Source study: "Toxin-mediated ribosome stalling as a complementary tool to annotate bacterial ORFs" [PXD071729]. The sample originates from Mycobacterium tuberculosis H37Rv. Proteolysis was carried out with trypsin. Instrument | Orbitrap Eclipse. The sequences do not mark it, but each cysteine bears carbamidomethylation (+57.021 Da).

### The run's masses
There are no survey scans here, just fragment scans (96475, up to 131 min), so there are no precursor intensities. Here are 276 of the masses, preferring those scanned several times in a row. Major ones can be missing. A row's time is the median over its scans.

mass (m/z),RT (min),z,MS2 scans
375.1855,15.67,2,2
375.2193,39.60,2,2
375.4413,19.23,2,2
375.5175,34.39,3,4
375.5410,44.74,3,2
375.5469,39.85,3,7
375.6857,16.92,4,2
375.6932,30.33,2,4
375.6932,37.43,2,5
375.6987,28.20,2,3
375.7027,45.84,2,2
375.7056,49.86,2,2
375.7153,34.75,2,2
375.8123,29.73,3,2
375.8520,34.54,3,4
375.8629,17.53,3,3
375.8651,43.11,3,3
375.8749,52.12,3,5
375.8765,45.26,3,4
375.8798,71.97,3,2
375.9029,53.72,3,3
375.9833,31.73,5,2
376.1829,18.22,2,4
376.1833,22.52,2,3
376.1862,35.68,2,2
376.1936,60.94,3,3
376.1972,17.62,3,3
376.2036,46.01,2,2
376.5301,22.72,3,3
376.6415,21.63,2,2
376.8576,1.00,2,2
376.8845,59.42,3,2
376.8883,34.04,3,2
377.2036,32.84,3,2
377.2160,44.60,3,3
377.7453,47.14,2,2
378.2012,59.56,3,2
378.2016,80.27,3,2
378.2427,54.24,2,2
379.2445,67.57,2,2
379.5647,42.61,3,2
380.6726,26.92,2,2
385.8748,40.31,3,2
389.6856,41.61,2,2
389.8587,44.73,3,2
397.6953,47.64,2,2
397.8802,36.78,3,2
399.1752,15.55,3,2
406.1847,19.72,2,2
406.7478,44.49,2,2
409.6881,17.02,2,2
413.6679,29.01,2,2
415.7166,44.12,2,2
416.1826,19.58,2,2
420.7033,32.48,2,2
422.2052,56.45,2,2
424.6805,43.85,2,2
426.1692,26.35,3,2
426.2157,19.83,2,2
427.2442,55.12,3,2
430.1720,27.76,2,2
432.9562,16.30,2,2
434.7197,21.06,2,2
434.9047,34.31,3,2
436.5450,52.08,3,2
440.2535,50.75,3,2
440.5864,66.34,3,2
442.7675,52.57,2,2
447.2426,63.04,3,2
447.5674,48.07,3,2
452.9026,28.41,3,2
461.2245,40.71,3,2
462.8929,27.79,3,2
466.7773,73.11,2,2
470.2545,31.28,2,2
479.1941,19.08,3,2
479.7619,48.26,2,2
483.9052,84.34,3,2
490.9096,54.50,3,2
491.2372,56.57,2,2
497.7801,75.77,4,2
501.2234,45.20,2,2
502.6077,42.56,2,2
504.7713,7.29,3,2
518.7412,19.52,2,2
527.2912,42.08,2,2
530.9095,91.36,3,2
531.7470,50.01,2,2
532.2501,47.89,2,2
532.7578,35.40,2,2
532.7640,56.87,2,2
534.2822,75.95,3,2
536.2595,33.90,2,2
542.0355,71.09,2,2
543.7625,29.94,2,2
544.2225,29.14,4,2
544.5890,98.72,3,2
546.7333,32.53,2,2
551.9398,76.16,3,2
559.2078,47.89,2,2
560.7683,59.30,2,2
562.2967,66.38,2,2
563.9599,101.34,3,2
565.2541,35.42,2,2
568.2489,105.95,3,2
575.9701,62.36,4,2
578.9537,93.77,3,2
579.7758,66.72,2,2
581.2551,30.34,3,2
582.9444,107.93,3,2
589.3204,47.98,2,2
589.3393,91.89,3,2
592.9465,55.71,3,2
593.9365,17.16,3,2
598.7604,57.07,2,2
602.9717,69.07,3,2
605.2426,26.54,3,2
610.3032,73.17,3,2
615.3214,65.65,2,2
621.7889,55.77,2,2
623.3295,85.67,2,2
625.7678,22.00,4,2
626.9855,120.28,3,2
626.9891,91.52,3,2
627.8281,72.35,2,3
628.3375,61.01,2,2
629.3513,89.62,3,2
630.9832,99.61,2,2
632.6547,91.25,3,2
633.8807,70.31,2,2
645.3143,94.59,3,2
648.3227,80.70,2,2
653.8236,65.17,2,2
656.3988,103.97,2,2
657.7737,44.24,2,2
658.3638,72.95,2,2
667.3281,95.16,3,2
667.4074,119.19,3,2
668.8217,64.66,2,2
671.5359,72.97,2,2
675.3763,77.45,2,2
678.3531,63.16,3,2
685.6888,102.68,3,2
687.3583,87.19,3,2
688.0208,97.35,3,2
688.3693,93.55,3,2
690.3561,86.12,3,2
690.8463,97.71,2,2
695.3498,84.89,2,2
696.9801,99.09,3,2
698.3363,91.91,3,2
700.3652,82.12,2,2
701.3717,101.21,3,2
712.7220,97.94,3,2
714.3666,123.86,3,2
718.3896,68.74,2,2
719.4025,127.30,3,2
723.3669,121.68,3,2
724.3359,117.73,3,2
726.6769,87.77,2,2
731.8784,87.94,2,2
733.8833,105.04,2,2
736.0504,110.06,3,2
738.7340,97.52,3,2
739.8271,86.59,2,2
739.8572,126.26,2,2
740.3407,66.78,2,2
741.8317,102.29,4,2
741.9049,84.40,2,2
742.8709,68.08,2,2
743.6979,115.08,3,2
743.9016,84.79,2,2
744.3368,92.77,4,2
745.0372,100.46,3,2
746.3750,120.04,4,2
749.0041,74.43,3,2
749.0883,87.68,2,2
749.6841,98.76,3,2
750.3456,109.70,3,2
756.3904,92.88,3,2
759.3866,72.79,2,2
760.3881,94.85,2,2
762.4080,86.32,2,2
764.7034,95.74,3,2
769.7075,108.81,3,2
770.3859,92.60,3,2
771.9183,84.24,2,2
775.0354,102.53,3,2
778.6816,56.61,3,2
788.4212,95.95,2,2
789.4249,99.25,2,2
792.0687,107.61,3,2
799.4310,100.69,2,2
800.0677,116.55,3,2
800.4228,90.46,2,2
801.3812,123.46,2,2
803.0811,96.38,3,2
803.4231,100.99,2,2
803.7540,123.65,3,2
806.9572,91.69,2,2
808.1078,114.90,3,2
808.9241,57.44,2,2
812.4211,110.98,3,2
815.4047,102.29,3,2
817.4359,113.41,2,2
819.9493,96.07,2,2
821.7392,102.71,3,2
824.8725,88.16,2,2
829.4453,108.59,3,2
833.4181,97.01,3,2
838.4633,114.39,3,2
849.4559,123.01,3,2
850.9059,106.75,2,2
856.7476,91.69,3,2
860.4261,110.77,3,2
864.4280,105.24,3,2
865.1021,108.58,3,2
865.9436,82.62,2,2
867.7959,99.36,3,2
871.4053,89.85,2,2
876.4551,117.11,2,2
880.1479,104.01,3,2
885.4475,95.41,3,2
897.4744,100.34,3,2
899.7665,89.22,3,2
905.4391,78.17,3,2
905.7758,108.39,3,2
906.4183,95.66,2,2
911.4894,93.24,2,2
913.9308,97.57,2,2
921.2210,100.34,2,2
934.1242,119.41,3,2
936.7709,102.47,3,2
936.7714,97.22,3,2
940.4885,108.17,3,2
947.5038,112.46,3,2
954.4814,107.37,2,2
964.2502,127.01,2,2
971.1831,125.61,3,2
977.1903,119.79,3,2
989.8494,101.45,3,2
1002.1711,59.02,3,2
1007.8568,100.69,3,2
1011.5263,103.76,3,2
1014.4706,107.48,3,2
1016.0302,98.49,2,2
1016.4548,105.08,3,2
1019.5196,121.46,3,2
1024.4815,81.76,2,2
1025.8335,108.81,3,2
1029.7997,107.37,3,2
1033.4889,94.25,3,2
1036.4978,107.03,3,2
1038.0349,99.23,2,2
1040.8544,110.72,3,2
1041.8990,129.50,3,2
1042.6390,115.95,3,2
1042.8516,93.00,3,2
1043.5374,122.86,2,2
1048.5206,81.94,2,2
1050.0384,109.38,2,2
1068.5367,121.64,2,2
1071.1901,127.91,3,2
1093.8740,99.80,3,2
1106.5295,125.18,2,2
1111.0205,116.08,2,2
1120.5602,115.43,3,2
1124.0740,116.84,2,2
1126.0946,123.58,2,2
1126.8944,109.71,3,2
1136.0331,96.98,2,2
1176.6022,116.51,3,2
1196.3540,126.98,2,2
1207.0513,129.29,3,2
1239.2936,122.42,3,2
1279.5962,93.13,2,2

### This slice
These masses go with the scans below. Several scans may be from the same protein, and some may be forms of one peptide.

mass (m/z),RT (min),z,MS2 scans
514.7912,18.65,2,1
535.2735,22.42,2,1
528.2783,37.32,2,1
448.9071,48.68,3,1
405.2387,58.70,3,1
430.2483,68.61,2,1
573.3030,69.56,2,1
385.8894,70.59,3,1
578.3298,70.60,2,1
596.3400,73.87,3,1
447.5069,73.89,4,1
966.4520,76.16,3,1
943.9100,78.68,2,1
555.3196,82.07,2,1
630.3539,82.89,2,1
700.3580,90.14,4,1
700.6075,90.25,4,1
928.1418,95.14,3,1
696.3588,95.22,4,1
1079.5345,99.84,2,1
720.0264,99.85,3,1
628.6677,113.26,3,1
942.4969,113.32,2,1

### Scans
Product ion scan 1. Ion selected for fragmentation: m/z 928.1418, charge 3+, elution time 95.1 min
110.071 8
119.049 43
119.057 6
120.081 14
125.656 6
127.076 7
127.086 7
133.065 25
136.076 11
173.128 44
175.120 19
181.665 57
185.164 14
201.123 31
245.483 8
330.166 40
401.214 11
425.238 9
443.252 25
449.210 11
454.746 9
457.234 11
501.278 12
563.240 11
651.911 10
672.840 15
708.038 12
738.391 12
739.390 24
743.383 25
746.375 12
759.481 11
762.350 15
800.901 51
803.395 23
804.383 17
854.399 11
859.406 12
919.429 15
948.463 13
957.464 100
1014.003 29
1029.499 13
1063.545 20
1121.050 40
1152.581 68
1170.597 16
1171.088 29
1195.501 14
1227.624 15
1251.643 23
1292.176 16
Interpreted peaks:
y1 +R: 175.120
y3 +PE: 401.214
y10: 1152.581
y11 +V: 1251.643
y14++ +PHD: 800.901
y17++ +PSE: 957.464
y18++ +L: 1014.003
y19++ +V: 1063.545
y20++ +D: 1121.050
y21++ +V: 1170.597
b2 +TV: 201.123
b3 +E: 330.166
b4 +L: 443.252
y17-H2O++: 948.463
b4-H2O: 425.238
b7-H2O: 738.391
a2: 173.128
immonium H: 110.071
Proposed peptide: TVELVDVLPSEPHDVPMTHALTPER
How sure: confident
Other candidates: n/a
From: 5-formyltetrahydrofolate cyclo-ligase (Rv0992c, O05575)

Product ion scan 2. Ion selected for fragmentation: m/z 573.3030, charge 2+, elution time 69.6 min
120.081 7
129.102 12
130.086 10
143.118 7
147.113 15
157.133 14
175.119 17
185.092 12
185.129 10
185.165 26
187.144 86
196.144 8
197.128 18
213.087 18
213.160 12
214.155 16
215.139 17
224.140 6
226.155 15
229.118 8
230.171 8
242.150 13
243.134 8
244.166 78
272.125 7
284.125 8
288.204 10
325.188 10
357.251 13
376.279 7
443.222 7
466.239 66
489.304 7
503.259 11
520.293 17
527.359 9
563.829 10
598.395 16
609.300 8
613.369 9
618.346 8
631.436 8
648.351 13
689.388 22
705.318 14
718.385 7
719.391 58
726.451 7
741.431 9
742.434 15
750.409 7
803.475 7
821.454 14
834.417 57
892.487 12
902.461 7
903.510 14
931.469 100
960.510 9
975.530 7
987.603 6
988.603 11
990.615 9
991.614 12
Interpreted peaks:
y1 +R: 175.119
y4 +TLM: 520.293
y5 +Q: 648.351
y6 +A: 719.391
y7 +D: 834.417
y8 +P: 931.469
y8++: 466.239
b2 +TI: 215.139
b2-H2O: 197.128
a2: 187.144
internal-PD-CO: 185.092
internal-PD: 213.087
internal-PDA: 284.125
Proposed peptide: TIPDAQTLMR
How sure: confident
Other candidates: n/a
From: Probable restriction system protein Mrr (mrr, I6Y9K2)

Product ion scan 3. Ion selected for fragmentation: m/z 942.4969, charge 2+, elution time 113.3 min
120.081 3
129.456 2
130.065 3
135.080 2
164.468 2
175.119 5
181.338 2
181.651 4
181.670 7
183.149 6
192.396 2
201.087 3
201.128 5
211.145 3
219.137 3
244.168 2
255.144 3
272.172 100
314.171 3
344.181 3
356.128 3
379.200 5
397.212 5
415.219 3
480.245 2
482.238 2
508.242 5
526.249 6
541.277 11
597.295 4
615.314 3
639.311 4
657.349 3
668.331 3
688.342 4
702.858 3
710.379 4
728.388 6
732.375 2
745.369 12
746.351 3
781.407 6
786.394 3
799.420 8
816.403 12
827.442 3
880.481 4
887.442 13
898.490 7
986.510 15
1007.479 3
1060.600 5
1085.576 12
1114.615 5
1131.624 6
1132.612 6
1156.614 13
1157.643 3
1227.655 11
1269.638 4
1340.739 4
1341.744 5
Interpreted peaks:
y1 +R: 175.119
y2 +P: 272.172
y5 +PGD: 541.277
y6 +F: 688.342
y7 +G: 745.369
y8 +A: 816.403
y9 +A: 887.442
y10 +V: 986.510
y11 +V: 1085.576
y12 +A: 1156.614
y13 +A: 1227.655
y14 +L: 1340.739
b2 +EA: 201.087
b3 +L: 314.171
b4 +T: 415.219
b6 +EL: 657.349
b7 +A: 728.388
b8 +A: 799.420
b9 +V: 898.490
y2-NH3: 255.144
b4-H2O: 397.212
b5-H2O: 526.249
b7-H2O: 710.379
b8-H2O: 781.407
b9-H2O: 880.481
internal-LTE: 344.181
immonium F: 120.081
y14 M+1: 1341.744
Proposed peptide: EALTELAAVVAAGFPGDPR
How sure: confident
Other candidates: n/a
From: Conserved protein (Rv0530, O06396)

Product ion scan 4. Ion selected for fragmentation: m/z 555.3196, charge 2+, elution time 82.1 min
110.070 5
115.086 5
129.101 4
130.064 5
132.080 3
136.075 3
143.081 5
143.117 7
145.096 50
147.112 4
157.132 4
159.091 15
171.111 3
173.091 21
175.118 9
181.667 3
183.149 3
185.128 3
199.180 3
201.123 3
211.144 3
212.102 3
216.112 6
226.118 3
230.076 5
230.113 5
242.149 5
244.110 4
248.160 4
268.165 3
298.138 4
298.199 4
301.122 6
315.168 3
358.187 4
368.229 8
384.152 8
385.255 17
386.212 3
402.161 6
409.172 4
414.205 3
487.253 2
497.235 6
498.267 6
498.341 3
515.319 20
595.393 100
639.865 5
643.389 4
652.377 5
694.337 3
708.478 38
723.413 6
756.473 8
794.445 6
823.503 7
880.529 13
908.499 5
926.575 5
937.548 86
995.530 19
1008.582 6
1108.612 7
Interpreted peaks:
y1 +R: 175.118
y3 +PL: 385.255
y4 +L: 498.341
y5 +P: 595.393
y5++: 298.199
y6 +L: 708.478
y7 +D: 823.503
y8 +G: 880.529
y9 +G: 937.548
y10 +A: 1008.582
b2 +TA: 173.091
b3 +G: 230.113
b5 +GD: 402.161
y3-NH3: 368.229
b3-H2O: 212.102
b5-H2O: 384.152
b6-H2O: 497.235
a2: 145.096
internal-LP-CO: 183.149
internal-LP: 211.144
internal-GGD: 230.076
Proposed peptide: TAGGDLPLPLR
How sure: confident
Other candidates: n/a
From: 5-formyltetrahydrofolate cyclo-ligase (Rv0992c, O05575)
Probably mixed in: AAGWGIISNAAHPGLTK/3 at m/z 555.30, with b2 143.081, y1 147.112, y2 248.160, y5 515.319, y6 652.377, y7 723.413, y8 794.445, y9 908.499, y10 995.530, y11 1108.612

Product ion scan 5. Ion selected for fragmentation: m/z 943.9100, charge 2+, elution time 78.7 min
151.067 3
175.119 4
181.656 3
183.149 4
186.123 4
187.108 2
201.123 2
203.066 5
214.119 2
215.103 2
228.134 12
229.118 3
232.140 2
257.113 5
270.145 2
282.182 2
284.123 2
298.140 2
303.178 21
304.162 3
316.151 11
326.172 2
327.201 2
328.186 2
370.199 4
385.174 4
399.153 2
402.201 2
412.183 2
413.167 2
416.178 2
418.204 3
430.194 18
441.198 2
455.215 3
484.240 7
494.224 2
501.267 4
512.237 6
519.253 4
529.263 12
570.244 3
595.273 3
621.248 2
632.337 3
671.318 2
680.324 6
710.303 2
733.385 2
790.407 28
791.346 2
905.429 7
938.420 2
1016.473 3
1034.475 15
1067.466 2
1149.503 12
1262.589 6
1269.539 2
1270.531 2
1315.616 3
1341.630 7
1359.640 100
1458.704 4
Interpreted peaks:
y1 +R: 175.119
y2 +E: 304.162
y5 +SDD: 621.248
y7 +GL: 791.346
y8 +F: 938.420
y9 +E: 1067.466
b2 +DV: 215.103
b3 +I: 328.186
a2: 187.108
Proposed peptide: DVIAAM(+15.99)SDEFGLSDDER as its M+1 isotope
How sure: probable
Other candidates: n/a
From: Probable restriction system protein Mrr (mrr, I6Y9K2)

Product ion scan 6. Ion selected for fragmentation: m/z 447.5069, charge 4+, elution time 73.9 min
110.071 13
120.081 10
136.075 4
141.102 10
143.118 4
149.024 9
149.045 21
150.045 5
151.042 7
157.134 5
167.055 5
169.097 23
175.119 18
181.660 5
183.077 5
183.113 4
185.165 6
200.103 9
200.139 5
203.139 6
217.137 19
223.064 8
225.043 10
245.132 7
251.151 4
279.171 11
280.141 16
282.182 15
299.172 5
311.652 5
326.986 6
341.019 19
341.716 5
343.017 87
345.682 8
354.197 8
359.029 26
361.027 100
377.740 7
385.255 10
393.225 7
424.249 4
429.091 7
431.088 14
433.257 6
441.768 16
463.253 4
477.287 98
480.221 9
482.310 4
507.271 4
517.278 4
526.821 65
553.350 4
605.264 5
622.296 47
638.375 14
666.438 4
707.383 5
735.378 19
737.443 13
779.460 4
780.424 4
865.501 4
Interpreted peaks:
y1 +R: 175.119
y3 +PL: 385.255
y6++ +VNR: 377.740
y7++ +Q: 441.768
y8++ +A: 477.287
y9++ +V: 526.821
b3 +AAH: 280.141
b4 +L: 393.225
b5 +N: 507.271
b6 +D: 622.296
b6++: 311.652
b7 +L: 735.378
b10++ +VAQ: 517.278
y5-NH3: 638.375
y6-NH3: 737.443
y7-NH3: 865.501
y7-NH3++: 433.257
b5-H2O++: 245.132
b6-NH3: 605.264
a7: 707.383
internal-AQ: 200.103
internal-HL: 251.151
internal-VAQ: 299.172
internal-HLND: 480.221
immonium H: 110.071
Proposed peptide: AAHLNDLVAQVNRPLR
How sure: confident
Other candidates: n/a
From: Conserved protein (Rv0530, O06396)

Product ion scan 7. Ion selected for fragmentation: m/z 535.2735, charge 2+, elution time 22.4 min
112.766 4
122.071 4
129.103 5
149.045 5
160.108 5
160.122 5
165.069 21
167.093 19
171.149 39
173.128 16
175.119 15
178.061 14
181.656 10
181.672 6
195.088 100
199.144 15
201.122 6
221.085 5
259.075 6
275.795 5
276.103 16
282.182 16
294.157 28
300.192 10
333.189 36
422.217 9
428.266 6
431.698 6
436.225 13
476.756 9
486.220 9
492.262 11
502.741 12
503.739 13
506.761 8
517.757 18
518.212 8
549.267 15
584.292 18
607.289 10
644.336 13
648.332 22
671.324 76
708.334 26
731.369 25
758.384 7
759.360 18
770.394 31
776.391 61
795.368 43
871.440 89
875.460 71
Interpreted peaks:
y1 +R: 175.119
y3 +TG: 333.189
y5 +TD: 549.267
y6 +V: 648.332
y7 +Q: 776.391
y8 +V: 875.460
y9++ +H: 506.761
b2 +GH: 195.088
b3 +V: 294.157
b4 +Q: 422.217
y7-H2O: 758.384
y7-NH3: 759.360
a2: 167.093
Proposed peptide: GHVQVTDTGR
How sure: confident
Other candidates: n/a
From: Probable restriction system protein Mrr (mrr, I6Y9K2)
Probably mixed in: VVTVSSQGHR/2 at m/z 535.29, with b2 199.144, b3 300.192, y5 584.292, y6 671.324, y7 770.394, y8 871.440

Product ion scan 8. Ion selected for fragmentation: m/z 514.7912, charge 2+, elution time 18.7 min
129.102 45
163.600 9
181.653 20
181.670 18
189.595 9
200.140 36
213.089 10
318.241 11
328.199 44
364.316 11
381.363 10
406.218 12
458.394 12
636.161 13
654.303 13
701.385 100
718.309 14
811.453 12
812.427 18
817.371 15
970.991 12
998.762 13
Interpreted peaks:
y7: 701.385
b2 +AK: 200.140
b3 +Q: 328.199
b8++: 406.218
y1-H2O: 129.102
y8-NH3: 812.427
Proposed peptide: AKQPVDATAK
How sure: probable
Other candidates: n/a
From: Probable restriction system protein Mrr (mrr, I6Y9K2)

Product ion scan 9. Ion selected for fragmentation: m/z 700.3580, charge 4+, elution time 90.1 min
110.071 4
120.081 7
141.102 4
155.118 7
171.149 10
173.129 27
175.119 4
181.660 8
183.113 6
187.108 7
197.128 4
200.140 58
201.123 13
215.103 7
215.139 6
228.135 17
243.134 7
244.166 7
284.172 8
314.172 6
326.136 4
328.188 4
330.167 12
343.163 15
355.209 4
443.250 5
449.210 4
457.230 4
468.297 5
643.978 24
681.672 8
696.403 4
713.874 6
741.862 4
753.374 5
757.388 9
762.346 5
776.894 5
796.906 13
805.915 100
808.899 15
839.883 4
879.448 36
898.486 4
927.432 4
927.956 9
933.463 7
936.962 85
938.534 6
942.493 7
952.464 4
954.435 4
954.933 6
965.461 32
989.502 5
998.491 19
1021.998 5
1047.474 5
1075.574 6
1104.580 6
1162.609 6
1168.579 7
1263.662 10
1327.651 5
Compared with scan 1, the neutral mass is about 16.00 Da heavier. The peaks in common include that scan's b2, b3, b4 and y1. Moved by the same mass, divided by the ion's charge: that scan's y10 to 1168.579, y14++ to 808.899, y17++ to 965.461, y18++ to 1021.998.
Interpreted peaks:
y1 +R: 175.119
y10: 1168.579
y14++: 808.899
y17++ +PSE: 965.461
y17+++: 643.978
y18++ +L: 1021.998
y18+++: 681.672
b2 +TV: 201.123
b3 +E: 330.167
b4 +L: 443.250
y10-CH4SO: 1104.580
y14-CH4SO++: 776.894
y17-CH4SO++: 933.463
b2-H2O: 183.113
b14-H2O++: 757.388
a2: 173.129
internal-VDV: 314.172
internal-LVD: 328.188
internal-ELVD: 457.230
immonium H: 110.071
Proposed peptide: TVELVDVLPSEPHDVPM(+15.99)THALTPER
How sure: probable
Other candidates: n/a
From: 5-formyltetrahydrofolate cyclo-ligase (Rv0992c, O05575)
Probably mixed in: NIDFPSYTSHELVEIAHK/3 at m/z 700.69, with b2 228.135, y2 284.172, b3 343.163, y3 355.209, y4 468.297, y6 696.403, y8 938.534

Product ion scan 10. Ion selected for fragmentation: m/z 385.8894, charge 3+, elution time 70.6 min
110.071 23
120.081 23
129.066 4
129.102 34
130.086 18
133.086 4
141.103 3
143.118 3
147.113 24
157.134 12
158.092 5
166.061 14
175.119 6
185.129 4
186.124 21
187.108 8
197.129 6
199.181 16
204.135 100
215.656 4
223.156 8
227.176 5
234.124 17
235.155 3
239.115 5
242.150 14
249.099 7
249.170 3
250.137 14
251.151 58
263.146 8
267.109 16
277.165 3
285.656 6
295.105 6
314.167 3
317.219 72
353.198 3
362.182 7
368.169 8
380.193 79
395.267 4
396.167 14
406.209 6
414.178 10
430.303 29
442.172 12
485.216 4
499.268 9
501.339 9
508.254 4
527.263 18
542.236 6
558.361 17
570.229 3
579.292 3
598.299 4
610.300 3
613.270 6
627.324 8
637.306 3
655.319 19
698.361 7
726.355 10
Interpreted peaks:
y1 +K: 147.113
y2 +G: 204.135
y3 +L: 317.219
y4 +L: 430.303
y4++: 215.656
y5 +A: 501.339
y6 +G: 558.361
b2 +IH: 251.151
b3 +E: 380.193
b4 +F: 527.263
b5 +A: 598.299
b6 +G: 655.319
b7 +A: 726.355
y1-H2O: 129.102
y1-NH3: 130.086
y2-H2O: 186.124
y2-NH3: 187.108
b3-H2O: 362.182
b6-H2O: 637.306
a2: 223.156
a4: 499.268
a6: 627.324
a7: 698.361
internal-AG: 129.066
internal-AL-CO: 157.134
internal-AL: 185.129
internal-LL-CO: 199.181
internal-LL: 227.176
internal-HE-CO: 239.115
internal-GAL: 242.150
internal-HE-H2O: 249.099
internal-HE: 267.109
internal-HEF-H2O: 396.167
internal-HEF: 414.178
internal-HEFA: 485.216
immonium H: 110.071
immonium F: 120.081
Proposed peptide: IHEFAGALLGK
How sure: confident
Other candidates: n/a
From: Probable restriction system protein Mrr (mrr, I6Y9K2)

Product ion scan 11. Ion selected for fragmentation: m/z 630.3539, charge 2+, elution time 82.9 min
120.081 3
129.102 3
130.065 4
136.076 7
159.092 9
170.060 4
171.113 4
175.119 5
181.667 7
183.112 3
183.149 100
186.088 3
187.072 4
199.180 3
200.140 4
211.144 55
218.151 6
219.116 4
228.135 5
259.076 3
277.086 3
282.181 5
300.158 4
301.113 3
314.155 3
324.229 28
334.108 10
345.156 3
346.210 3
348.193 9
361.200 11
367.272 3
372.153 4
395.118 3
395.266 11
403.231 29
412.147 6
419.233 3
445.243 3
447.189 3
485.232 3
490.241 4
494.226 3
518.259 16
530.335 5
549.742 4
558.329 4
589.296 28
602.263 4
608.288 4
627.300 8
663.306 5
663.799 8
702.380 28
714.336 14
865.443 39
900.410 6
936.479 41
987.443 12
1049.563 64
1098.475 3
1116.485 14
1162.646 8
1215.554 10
Interpreted peaks:
y2 +AK: 218.151
y3 +Q: 346.210
y4 +G: 403.231
y5 +D: 518.259
y6 +A: 589.296
y7 +L: 702.380
y8 +Y: 865.443
y9 +A: 936.479
y10 +L: 1049.563
y11 +I: 1162.646
b2 +PI: 211.144
b3 +L: 324.229
b4 +A: 395.266
b5 +Y: 558.329
y1-H2O: 129.102
y2-H2O: 200.140
a2: 183.149
a4: 367.272
a5: 530.335
internal-GQ: 186.088
internal-AD: 187.072
internal-LAD: 300.158
internal-DGQ: 301.113
internal-LAY: 348.193
internal-ADGQ: 372.153
internal-AYLA: 419.233
immonium Y: 136.076
Proposed peptide: PILAYLADGQAK
How sure: confident
Other candidates: n/a
From: Probable restriction system protein Mrr (mrr, I6Y9K2)

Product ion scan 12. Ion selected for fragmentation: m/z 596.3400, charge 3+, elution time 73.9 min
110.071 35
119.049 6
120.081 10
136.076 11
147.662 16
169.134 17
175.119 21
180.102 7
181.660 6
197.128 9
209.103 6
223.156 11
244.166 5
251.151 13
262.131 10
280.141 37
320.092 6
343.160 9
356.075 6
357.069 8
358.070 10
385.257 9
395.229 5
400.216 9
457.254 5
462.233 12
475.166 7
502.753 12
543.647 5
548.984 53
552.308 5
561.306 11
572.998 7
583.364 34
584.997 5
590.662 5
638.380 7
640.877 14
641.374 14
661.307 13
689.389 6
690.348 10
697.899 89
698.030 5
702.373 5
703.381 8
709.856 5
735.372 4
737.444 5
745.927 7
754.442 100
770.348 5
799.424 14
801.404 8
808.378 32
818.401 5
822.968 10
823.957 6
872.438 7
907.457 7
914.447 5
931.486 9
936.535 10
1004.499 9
Same neutral mass as scan 6, in a different charge state and at about the same time. Recurring here: that scan's b3, y1 and y3.
Interpreted peaks:
y1 +R: 175.119
y3 +PL: 385.257
y10++: 583.364
y11++ +D: 640.877
y12++ +N: 697.899
y13++ +L: 754.442
y14++ +H: 822.968
y14+++: 548.984
b3 +AAH: 280.141
y5-NH3: 638.380
y6-NH3: 737.444
y8-NH3: 936.535
y12-NH3++: 689.389
y13-NH3++: 745.927
b3-H2O: 262.131
precursor-NH3+++: 590.662
internal-AH: 209.103
internal-HL-CO: 223.156
internal-HL: 251.151
internal-LND: 343.160
immonium H: 110.071
y11++ M+1: 641.374
Proposed peptide: AAHLNDLVAQVNRPLR
How sure: confident
Other candidates: n/a
From: Conserved protein (Rv0530, O06396)

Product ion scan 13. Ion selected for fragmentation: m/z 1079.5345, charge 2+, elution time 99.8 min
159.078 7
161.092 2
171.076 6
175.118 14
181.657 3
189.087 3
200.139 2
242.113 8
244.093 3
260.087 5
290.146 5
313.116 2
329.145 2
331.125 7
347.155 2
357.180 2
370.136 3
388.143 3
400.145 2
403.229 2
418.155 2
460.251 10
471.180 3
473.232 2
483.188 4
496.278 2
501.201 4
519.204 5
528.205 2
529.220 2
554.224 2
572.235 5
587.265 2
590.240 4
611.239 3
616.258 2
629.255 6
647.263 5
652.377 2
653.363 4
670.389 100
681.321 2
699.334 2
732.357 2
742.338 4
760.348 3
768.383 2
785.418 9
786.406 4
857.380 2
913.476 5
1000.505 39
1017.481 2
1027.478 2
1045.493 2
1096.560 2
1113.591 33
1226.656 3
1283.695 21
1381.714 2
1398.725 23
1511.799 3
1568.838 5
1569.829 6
Interpreted peaks:
y1 +R: 175.118
y2 +D: 290.146
y3 +L: 403.229
y4 +G: 460.251
y6 +PL: 670.389
y7 +D: 785.418
y8 +Q: 913.476
y9 +S: 1000.505
y10 +I: 1113.591
y12 +GI: 1283.695
y13 +D: 1398.725
y14 +I: 1511.799
y15 +G: 1568.838
b2 +TS: 189.087
b4 +AS: 347.155
b6 +GD: 519.204
b7 +A: 590.240
b8 +G: 647.263
b9 +I: 760.348
y6-H2O: 652.377
y6-NH3: 653.363
y7-NH3: 768.383
y10-NH3: 1096.560
b2-H2O: 171.076
b3-H2O: 242.113
b4-H2O: 329.145
b6-H2O: 501.201
b7-H2O: 572.235
b8-H2O: 629.255
b9-H2O: 742.338
b12-H2O: 1027.478
a2: 161.092
a9: 732.357
internal-SA: 159.078
internal-QD: 244.093
internal-SGD: 260.087
internal-SQD-H2O: 313.116
internal-SQD: 331.125
internal-DAGI: 357.180
internal-PLGLD: 496.278
y15 M+1: 1569.829
Proposed peptide: TSASGDAGIDGIISQDPLGLDR
How sure: confident
Other candidates: n/a
From: Probable restriction system protein Mrr (mrr, I6Y9K2)

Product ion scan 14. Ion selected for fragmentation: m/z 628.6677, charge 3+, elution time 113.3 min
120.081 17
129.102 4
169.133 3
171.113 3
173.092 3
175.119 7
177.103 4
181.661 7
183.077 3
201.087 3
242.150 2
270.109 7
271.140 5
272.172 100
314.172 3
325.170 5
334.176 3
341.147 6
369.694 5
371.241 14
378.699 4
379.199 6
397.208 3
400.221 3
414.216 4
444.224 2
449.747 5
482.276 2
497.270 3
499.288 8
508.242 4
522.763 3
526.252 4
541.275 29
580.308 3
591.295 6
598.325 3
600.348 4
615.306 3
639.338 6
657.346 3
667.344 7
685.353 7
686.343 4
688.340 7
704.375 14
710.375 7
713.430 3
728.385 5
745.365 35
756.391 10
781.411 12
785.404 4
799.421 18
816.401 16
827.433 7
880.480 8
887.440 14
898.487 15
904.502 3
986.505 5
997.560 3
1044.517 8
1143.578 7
Same neutral mass as scan 3, at another charge and at about the same time. The peaks in common include that scan's y1, y2, y5, y6, y7, y8, y9 and y10.
Interpreted peaks:
y1 +R: 175.119
y2 +P: 272.172
y4 +GD: 444.224
y5 +P: 541.275
y5++: 271.140
y6 +F: 688.340
y7 +G: 745.365
y8 +A: 816.401
y9 +A: 887.440
y10 +V: 986.505
b2 +EA: 201.087
b3 +L: 314.172
b6 +TEL: 657.346
b7 +A: 728.385
b8 +A: 799.421
b9 +V: 898.487
b10 +V: 997.560
b2-H2O: 183.077
b4-H2O: 397.208
b5-H2O: 526.252
b6-H2O: 639.338
b7-H2O: 710.375
b8-H2O: 781.411
b9-H2O: 880.480
a2: 173.092
internal-AV: 171.113
internal-AAV: 242.150
internal-PGD: 270.109
immonium F: 120.081
Proposed peptide: EALTELAAVVAAGFPGDPR
How sure: confident
Other candidates: n/a
From: Conserved protein (Rv0530, O06396)

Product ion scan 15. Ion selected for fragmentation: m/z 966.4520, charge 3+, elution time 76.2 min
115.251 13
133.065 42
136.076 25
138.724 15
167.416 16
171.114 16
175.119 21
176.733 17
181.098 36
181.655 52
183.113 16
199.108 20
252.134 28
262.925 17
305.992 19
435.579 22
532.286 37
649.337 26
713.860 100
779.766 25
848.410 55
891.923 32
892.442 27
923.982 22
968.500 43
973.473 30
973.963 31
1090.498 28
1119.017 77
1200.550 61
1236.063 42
Interpreted peaks:
y1 +R: 175.119
y4 +PPY: 532.286
y12++: 649.337
y13++ +E: 713.860
y16++ +GPD: 848.410
y17++ +S: 891.923
y18++ +Y: 973.473
y20++ +AY: 1090.498
y21++ +G: 1119.017
y22++ +Y: 1200.550
y23++ +A: 1236.063
y8-NH3: 968.500
internal-PT-CO: 171.114
internal-PT-H2O: 181.098
internal-PT: 199.108
immonium Y: 136.076
Proposed peptide: LDPTAYGAYYSGPDEGPASPAERPPYR
How sure: probable
Other candidates: n/a
From: Conserved protein (Rv0530, O06396)

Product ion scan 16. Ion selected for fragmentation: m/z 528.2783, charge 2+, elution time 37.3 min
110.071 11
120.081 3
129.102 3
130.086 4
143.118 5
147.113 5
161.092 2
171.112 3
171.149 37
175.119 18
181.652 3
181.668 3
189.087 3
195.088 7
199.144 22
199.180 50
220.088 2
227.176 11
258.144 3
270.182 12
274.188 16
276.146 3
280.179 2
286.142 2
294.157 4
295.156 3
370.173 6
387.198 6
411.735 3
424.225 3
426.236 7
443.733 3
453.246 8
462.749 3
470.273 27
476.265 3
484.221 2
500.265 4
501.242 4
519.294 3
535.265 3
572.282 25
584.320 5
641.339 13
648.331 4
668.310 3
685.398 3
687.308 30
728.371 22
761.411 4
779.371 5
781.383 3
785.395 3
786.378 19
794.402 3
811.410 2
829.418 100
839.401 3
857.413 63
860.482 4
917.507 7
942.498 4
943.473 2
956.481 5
Interpreted peaks:
y1 +R: 175.119
y3 +PD: 387.198
y4 +N: 501.242
y5 +A: 572.282
y6 +D: 687.308
y7 +V: 786.378
y8 +A: 857.413
y9 +V: 956.481
b2 +VV: 199.144
b3 +A: 270.182
y3-NH3: 370.173
y4-NH3: 484.221
y8-H2O: 839.401
a2: 171.149
internal-AVD: 286.142
Proposed peptide: VVAVDANPDR
How sure: confident
Other candidates: n/a
From: Conserved protein (Rv0530, O06396)
Probably mixed in: HGVITSADVR/2 at m/z 527.79, with b2 195.088, y2 274.188, b3 294.157, y6 648.331, b8 781.383, y8 860.482, y9 917.507

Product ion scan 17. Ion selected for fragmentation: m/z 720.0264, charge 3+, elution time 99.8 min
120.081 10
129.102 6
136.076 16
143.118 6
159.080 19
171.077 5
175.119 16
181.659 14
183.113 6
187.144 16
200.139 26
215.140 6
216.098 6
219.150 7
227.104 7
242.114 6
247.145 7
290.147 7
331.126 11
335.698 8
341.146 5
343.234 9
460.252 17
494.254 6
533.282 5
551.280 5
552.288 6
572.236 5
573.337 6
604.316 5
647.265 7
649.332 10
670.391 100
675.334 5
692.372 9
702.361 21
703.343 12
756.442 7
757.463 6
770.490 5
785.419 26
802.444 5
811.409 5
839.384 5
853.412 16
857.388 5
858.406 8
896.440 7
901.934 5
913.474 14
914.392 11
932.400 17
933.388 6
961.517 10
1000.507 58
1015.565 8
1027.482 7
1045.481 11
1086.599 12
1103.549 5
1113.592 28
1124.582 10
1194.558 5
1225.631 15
Same neutral mass as scan 13, in a different charge state and at about the same time. The peaks in common include scan 13's y1, y2, y4, y6, y7, y8, y9 and y10.
Interpreted peaks:
y1 +R: 175.119
y2 +D: 290.147
y4 +GL: 460.252
y5 +L: 573.337
y6 +P: 670.391
y6++: 335.698
y7 +D: 785.419
y8 +Q: 913.474
y9 +S: 1000.507
y10 +I: 1113.592
b8: 647.265
b11 +IDG: 932.400
b12 +I: 1045.481
y8-NH3: 896.440
b2-H2O: 171.077
b3-H2O: 242.114
b7-H2O: 572.236
b11-H2O: 914.392
b12-H2O: 1027.482
internal-SQ: 216.098
internal-SQD: 331.126
internal-QDP: 341.146
Proposed peptide: TSASGDAGIDGIISQDPLGLDR
How sure: confident
Other candidates: n/a
From: Probable restriction system protein Mrr (mrr, I6Y9K2)

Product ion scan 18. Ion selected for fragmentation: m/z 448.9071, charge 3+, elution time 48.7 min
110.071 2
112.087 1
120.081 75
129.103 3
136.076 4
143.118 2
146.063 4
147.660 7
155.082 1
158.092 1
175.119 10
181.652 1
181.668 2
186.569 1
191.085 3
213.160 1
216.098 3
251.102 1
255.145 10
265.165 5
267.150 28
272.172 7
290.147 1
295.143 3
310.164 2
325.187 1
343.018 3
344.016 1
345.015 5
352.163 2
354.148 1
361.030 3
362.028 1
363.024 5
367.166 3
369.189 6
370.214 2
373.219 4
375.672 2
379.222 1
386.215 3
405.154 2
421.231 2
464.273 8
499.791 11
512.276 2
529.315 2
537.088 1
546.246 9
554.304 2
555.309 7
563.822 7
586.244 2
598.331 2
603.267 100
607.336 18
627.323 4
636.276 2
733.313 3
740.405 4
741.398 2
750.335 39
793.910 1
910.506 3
Interpreted peaks:
y1 +R: 175.119
y3 +PT: 373.219
y4++ +R: 265.165
y6++ +LD: 379.222
y8++ +GL: 464.273
y9++ +A: 499.791
y10++ +Q: 563.822
y11++ +S: 607.336
y1-NH3: 158.092
y5-NH3: 627.323
y6-NH3: 740.405
y6-H2O++: 370.214
y8-NH3: 910.506
y10-NH3++: 555.309
y11-H2O++: 598.331
a2: 191.085
internal-DRP: 369.189
immonium R-NH3: 112.087
Proposed peptide: MSQAGLLDRPTR
How sure: confident
Other candidates: n/a
From: Probable restriction system protein Mrr (mrr, I6Y9K2)

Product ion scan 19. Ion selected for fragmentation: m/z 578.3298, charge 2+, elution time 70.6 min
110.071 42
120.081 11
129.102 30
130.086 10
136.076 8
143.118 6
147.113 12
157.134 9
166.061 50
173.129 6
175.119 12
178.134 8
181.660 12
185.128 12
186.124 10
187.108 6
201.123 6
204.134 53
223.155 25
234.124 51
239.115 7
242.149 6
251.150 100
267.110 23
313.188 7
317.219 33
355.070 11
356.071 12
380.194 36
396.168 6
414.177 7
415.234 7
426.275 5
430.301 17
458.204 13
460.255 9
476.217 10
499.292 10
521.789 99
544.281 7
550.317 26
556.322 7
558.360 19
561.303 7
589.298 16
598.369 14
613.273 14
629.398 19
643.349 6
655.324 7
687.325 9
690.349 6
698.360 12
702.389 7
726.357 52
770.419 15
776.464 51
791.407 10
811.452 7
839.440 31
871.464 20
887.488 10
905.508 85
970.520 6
Same neutral mass as scan 10, at another charge and at about the same time. Recurring here: scan 10's b3, b6, b7, y1, y2, y3, y4 and y6.
Interpreted peaks:
y1 +K: 147.113
y2 +G: 204.134
y3 +L: 317.219
y4 +L: 430.301
y6 +GA: 558.360
y7 +A: 629.398
y8 +F: 776.464
y9 +E: 905.508
y10++ +H: 521.789
b2 +IH: 251.150
b3 +E: 380.194
b6 +FAG: 655.324
b7 +A: 726.357
b8 +L: 839.440
y1-H2O: 129.102
y1-NH3: 130.086
y2-H2O: 186.124
y2-NH3: 187.108
y9-H2O: 887.488
a2: 223.155
a7: 698.360
internal-AL-CO: 157.134
internal-AL: 185.128
internal-HE-CO: 239.115
internal-GAL: 242.149
internal-HE: 267.110
internal-AGAL: 313.188
internal-HEF-H2O: 396.168
internal-HEF: 414.177
immonium H: 110.071
immonium F: 120.081
Proposed peptide: IHEFAGALLGK
How sure: confident
Other candidates: n/a
From: Probable restriction system protein Mrr (mrr, I6Y9K2)

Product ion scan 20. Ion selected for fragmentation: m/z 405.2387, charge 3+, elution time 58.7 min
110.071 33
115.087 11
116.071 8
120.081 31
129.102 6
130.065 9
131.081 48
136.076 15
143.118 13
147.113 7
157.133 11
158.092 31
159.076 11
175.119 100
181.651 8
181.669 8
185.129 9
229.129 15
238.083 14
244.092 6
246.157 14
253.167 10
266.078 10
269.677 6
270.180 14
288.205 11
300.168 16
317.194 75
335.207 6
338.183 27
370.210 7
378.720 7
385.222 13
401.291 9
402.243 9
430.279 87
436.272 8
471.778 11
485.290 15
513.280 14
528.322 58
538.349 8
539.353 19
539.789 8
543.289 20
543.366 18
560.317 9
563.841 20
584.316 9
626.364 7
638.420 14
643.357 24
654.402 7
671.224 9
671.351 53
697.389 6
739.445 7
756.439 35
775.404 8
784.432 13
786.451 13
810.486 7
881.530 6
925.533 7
Interpreted peaks:
y1 +R: 175.119
y2 +A: 246.157
y3 +A: 317.194
y4 +L: 430.279
y5 +L: 543.366
y7 +DQ: 786.451
y8++ +R: 471.778
y9++ +L: 528.322
y10++ +A: 563.841
b2 +SA: 159.076
b5 +LRD: 543.289
b6 +Q: 671.351
b7 +L: 784.432
y1-NH3: 158.092
y2-NH3: 229.129
y3-NH3: 300.168
y6-NH3: 654.402
y8-NH3: 925.533
a2: 131.081
a6: 643.357
a7: 756.439
internal-AL-CO: 157.133
internal-AL: 185.129
internal-DQ: 244.092
internal-LRD: 385.222
internal-LRDQ: 513.280
Proposed peptide: SALRDQLLAAR
How sure: confident
Other candidates: n/a
From: 5-formyltetrahydrofolate cyclo-ligase (Rv0992c, O05575)

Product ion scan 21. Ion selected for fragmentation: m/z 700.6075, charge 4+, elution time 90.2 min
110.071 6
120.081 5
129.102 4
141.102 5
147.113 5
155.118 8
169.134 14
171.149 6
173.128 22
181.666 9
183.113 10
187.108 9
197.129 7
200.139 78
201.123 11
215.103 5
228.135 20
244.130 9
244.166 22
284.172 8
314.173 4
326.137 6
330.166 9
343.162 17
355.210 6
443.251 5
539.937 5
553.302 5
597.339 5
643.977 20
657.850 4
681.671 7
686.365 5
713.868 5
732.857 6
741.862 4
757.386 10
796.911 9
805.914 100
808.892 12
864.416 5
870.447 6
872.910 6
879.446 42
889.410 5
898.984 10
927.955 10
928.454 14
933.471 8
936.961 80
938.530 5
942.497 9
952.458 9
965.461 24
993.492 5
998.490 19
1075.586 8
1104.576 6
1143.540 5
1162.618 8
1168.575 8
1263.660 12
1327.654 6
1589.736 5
Interpreted peaks:
y10: 1168.575
y14++: 808.892
y17++ +PSE: 965.461
y17+++: 643.977
y18+++ +L: 681.671
b2 +TV: 201.123
b3 +E: 330.166
b4 +L: 443.251
y5-H2O: 597.339
y10-CH4SO: 1104.576
y15-H2O++: 864.416
b2-H2O: 183.113
b14-H2O++: 757.386
a2: 173.128
precursor+++: 933.471
immonium H: 110.071
Proposed peptide: TVELVDVLPSEPHDVPM(+15.99)THALTPER as its M+1 isotope
How sure: likely
Other candidates: n/a
From: 5-formyltetrahydrofolate cyclo-ligase (Rv0992c, O05575), if the peptide is right

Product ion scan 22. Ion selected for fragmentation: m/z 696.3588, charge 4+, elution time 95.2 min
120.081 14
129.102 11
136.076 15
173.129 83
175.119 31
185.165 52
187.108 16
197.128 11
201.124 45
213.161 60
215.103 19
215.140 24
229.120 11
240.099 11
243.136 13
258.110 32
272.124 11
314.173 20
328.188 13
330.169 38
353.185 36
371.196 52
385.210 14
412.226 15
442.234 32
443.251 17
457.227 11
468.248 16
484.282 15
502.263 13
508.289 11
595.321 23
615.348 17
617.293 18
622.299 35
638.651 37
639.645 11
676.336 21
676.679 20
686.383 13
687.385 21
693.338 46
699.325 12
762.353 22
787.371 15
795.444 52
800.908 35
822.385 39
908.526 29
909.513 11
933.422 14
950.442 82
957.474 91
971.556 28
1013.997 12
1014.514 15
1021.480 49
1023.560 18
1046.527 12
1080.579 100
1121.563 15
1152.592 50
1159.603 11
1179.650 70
Same neutral mass as scan 1, at another charge and at about the same time. The peaks in common include that scan's b2, b3, b4, y1, y10, y14++, y17++ and y18++.
Interpreted peaks:
y1 +R: 175.119
y4 +TPE: 502.263
y5 +L: 615.348
y6 +A: 686.383
y7++ +H: 412.226
y10 +PMT: 1152.592
y14++: 800.908
y17++ +PSE: 957.474
y17+++: 638.651
y18++ +L: 1013.997
y18+++: 676.336
b2 +TV: 201.124
b3 +E: 330.169
b4 +L: 443.251
a2: 173.129
internal-VDV: 314.173
internal-LVD: 328.188
internal-ELVD: 457.227
Proposed peptide: TVELVDVLPSEPHDVPMTHALTPER
How sure: confident
Other candidates: n/a
From: 5-formyltetrahydrofolate cyclo-ligase (Rv0992c, O05575)

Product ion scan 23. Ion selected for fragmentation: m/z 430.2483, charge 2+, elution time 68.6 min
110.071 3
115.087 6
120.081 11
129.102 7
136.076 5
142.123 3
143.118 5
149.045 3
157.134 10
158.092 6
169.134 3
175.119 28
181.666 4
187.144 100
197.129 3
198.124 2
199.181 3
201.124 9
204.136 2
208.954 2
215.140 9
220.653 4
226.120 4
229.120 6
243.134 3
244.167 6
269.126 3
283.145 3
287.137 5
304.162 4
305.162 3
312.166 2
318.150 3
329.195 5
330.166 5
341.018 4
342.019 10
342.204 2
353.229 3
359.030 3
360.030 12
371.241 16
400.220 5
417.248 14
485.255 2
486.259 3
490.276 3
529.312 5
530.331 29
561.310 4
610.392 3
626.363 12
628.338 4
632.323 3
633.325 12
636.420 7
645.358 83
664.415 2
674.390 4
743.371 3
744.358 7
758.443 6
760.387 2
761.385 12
Interpreted peaks:
y1 +R: 175.119
y2 +E: 304.162
y3 +L: 417.248
y4 +I: 530.331
y5 +D: 645.358
y6 +L: 758.443
b2 +TL: 215.140
b3 +D: 330.166
y1-NH3: 158.092
y2-NH3: 287.137
y3-NH3: 400.220
y5-NH3: 628.338
b2-H2O: 197.129
a2: 187.144
internal-LD-CO: 201.124
internal-LD: 229.120
internal-LE: 243.134
internal-LDI: 342.204
Proposed peptide: TLDILER
How sure: confident
Other candidates: n/a
From: Conserved protein (Rv0530, O06396)

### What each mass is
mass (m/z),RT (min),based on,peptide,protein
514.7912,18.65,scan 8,AKQPVDATAK,mrr
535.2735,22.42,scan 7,GHVQVTDTGR,mrr
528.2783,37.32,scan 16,VVAVDANPDR,Conserved protein (O06396)
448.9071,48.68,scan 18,MSQAGLLDRPTR,mrr
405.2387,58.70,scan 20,SALRDQLLAAR,5-formyltetrahydrofolate cyclo-ligase (O05575)
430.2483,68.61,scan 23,TLDILER,Conserved protein (O06396)
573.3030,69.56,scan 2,TIPDAQTLMR,mrr
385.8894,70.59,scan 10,IHEFAGALLGK,mrr
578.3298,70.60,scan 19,IHEFAGALLGK,mrr
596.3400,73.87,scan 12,AAHLNDLVAQVNRPLR,Conserved protein (O06396)
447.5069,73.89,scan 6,AAHLNDLVAQVNRPLR,Conserved protein (O06396)
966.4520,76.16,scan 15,LDPTAYGAYYSGPDEGPASPAERPPYR,Conserved protein (O06396)
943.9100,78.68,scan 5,DVIAAM(+15.99)SDEFGLSDDER as its M+1 isotope,mrr
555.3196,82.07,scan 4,TAGGDLPLPLR,5-formyltetrahydrofolate cyclo-ligase (O05575)
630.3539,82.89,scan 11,PILAYLADGQAK,mrr
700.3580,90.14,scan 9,TVELVDVLPSEPHDVPM(+15.99)THALTPER,5-formyltetrahydrofolate cyclo-ligase (O05575)
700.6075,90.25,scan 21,TVELVDVLPSEPHDVPM(+15.99)THALTPER as its M+1 isotope (uncertain),"5-formyltetrahydrofolate cyclo-ligase (O05575), if the peptide is right"
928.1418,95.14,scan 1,TVELVDVLPSEPHDVPMTHALTPER,5-formyltetrahydrofolate cyclo-ligase (O05575)
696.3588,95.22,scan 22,TVELVDVLPSEPHDVPMTHALTPER,5-formyltetrahydrofolate cyclo-ligase (O05575)
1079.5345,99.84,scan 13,TSASGDAGIDGIISQDPLGLDR,mrr
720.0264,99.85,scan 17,TSASGDAGIDGIISQDPLGLDR,mrr
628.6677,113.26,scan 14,EALTELAAVVAAGFPGDPR,Conserved protein (O06396)
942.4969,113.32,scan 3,EALTELAAVVAAGFPGDPR,Conserved protein (O06396)

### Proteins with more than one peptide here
- Scans 1, 4, 9, 20 and 22: 3 peptides of 5-formyltetrahydrofolate cyclo-ligase (Rv0992c, O05575). These scans cover residues 7-17, 79-89 and 164-188 of its 197 residues. Scan 21 may belong here too.
- Scans 2, 5, 7, 8, 10, 11, 13, 17, 18 and 19: 8 peptides of Probable restriction system protein Mrr (mrr, I6Y9K2). These scans cover residues 2-23, 27-43, 66-87, 117-126, 190-211 and 230-240 of its 306 residues.
- Scans 3, 6, 12, 14, 15, 16 and 23: 5 peptides of Conserved protein (Rv0530, O06396). These scans cover residues 58-84, 133-148, 183-192, 257-263 and 380-398 of its 405 residues.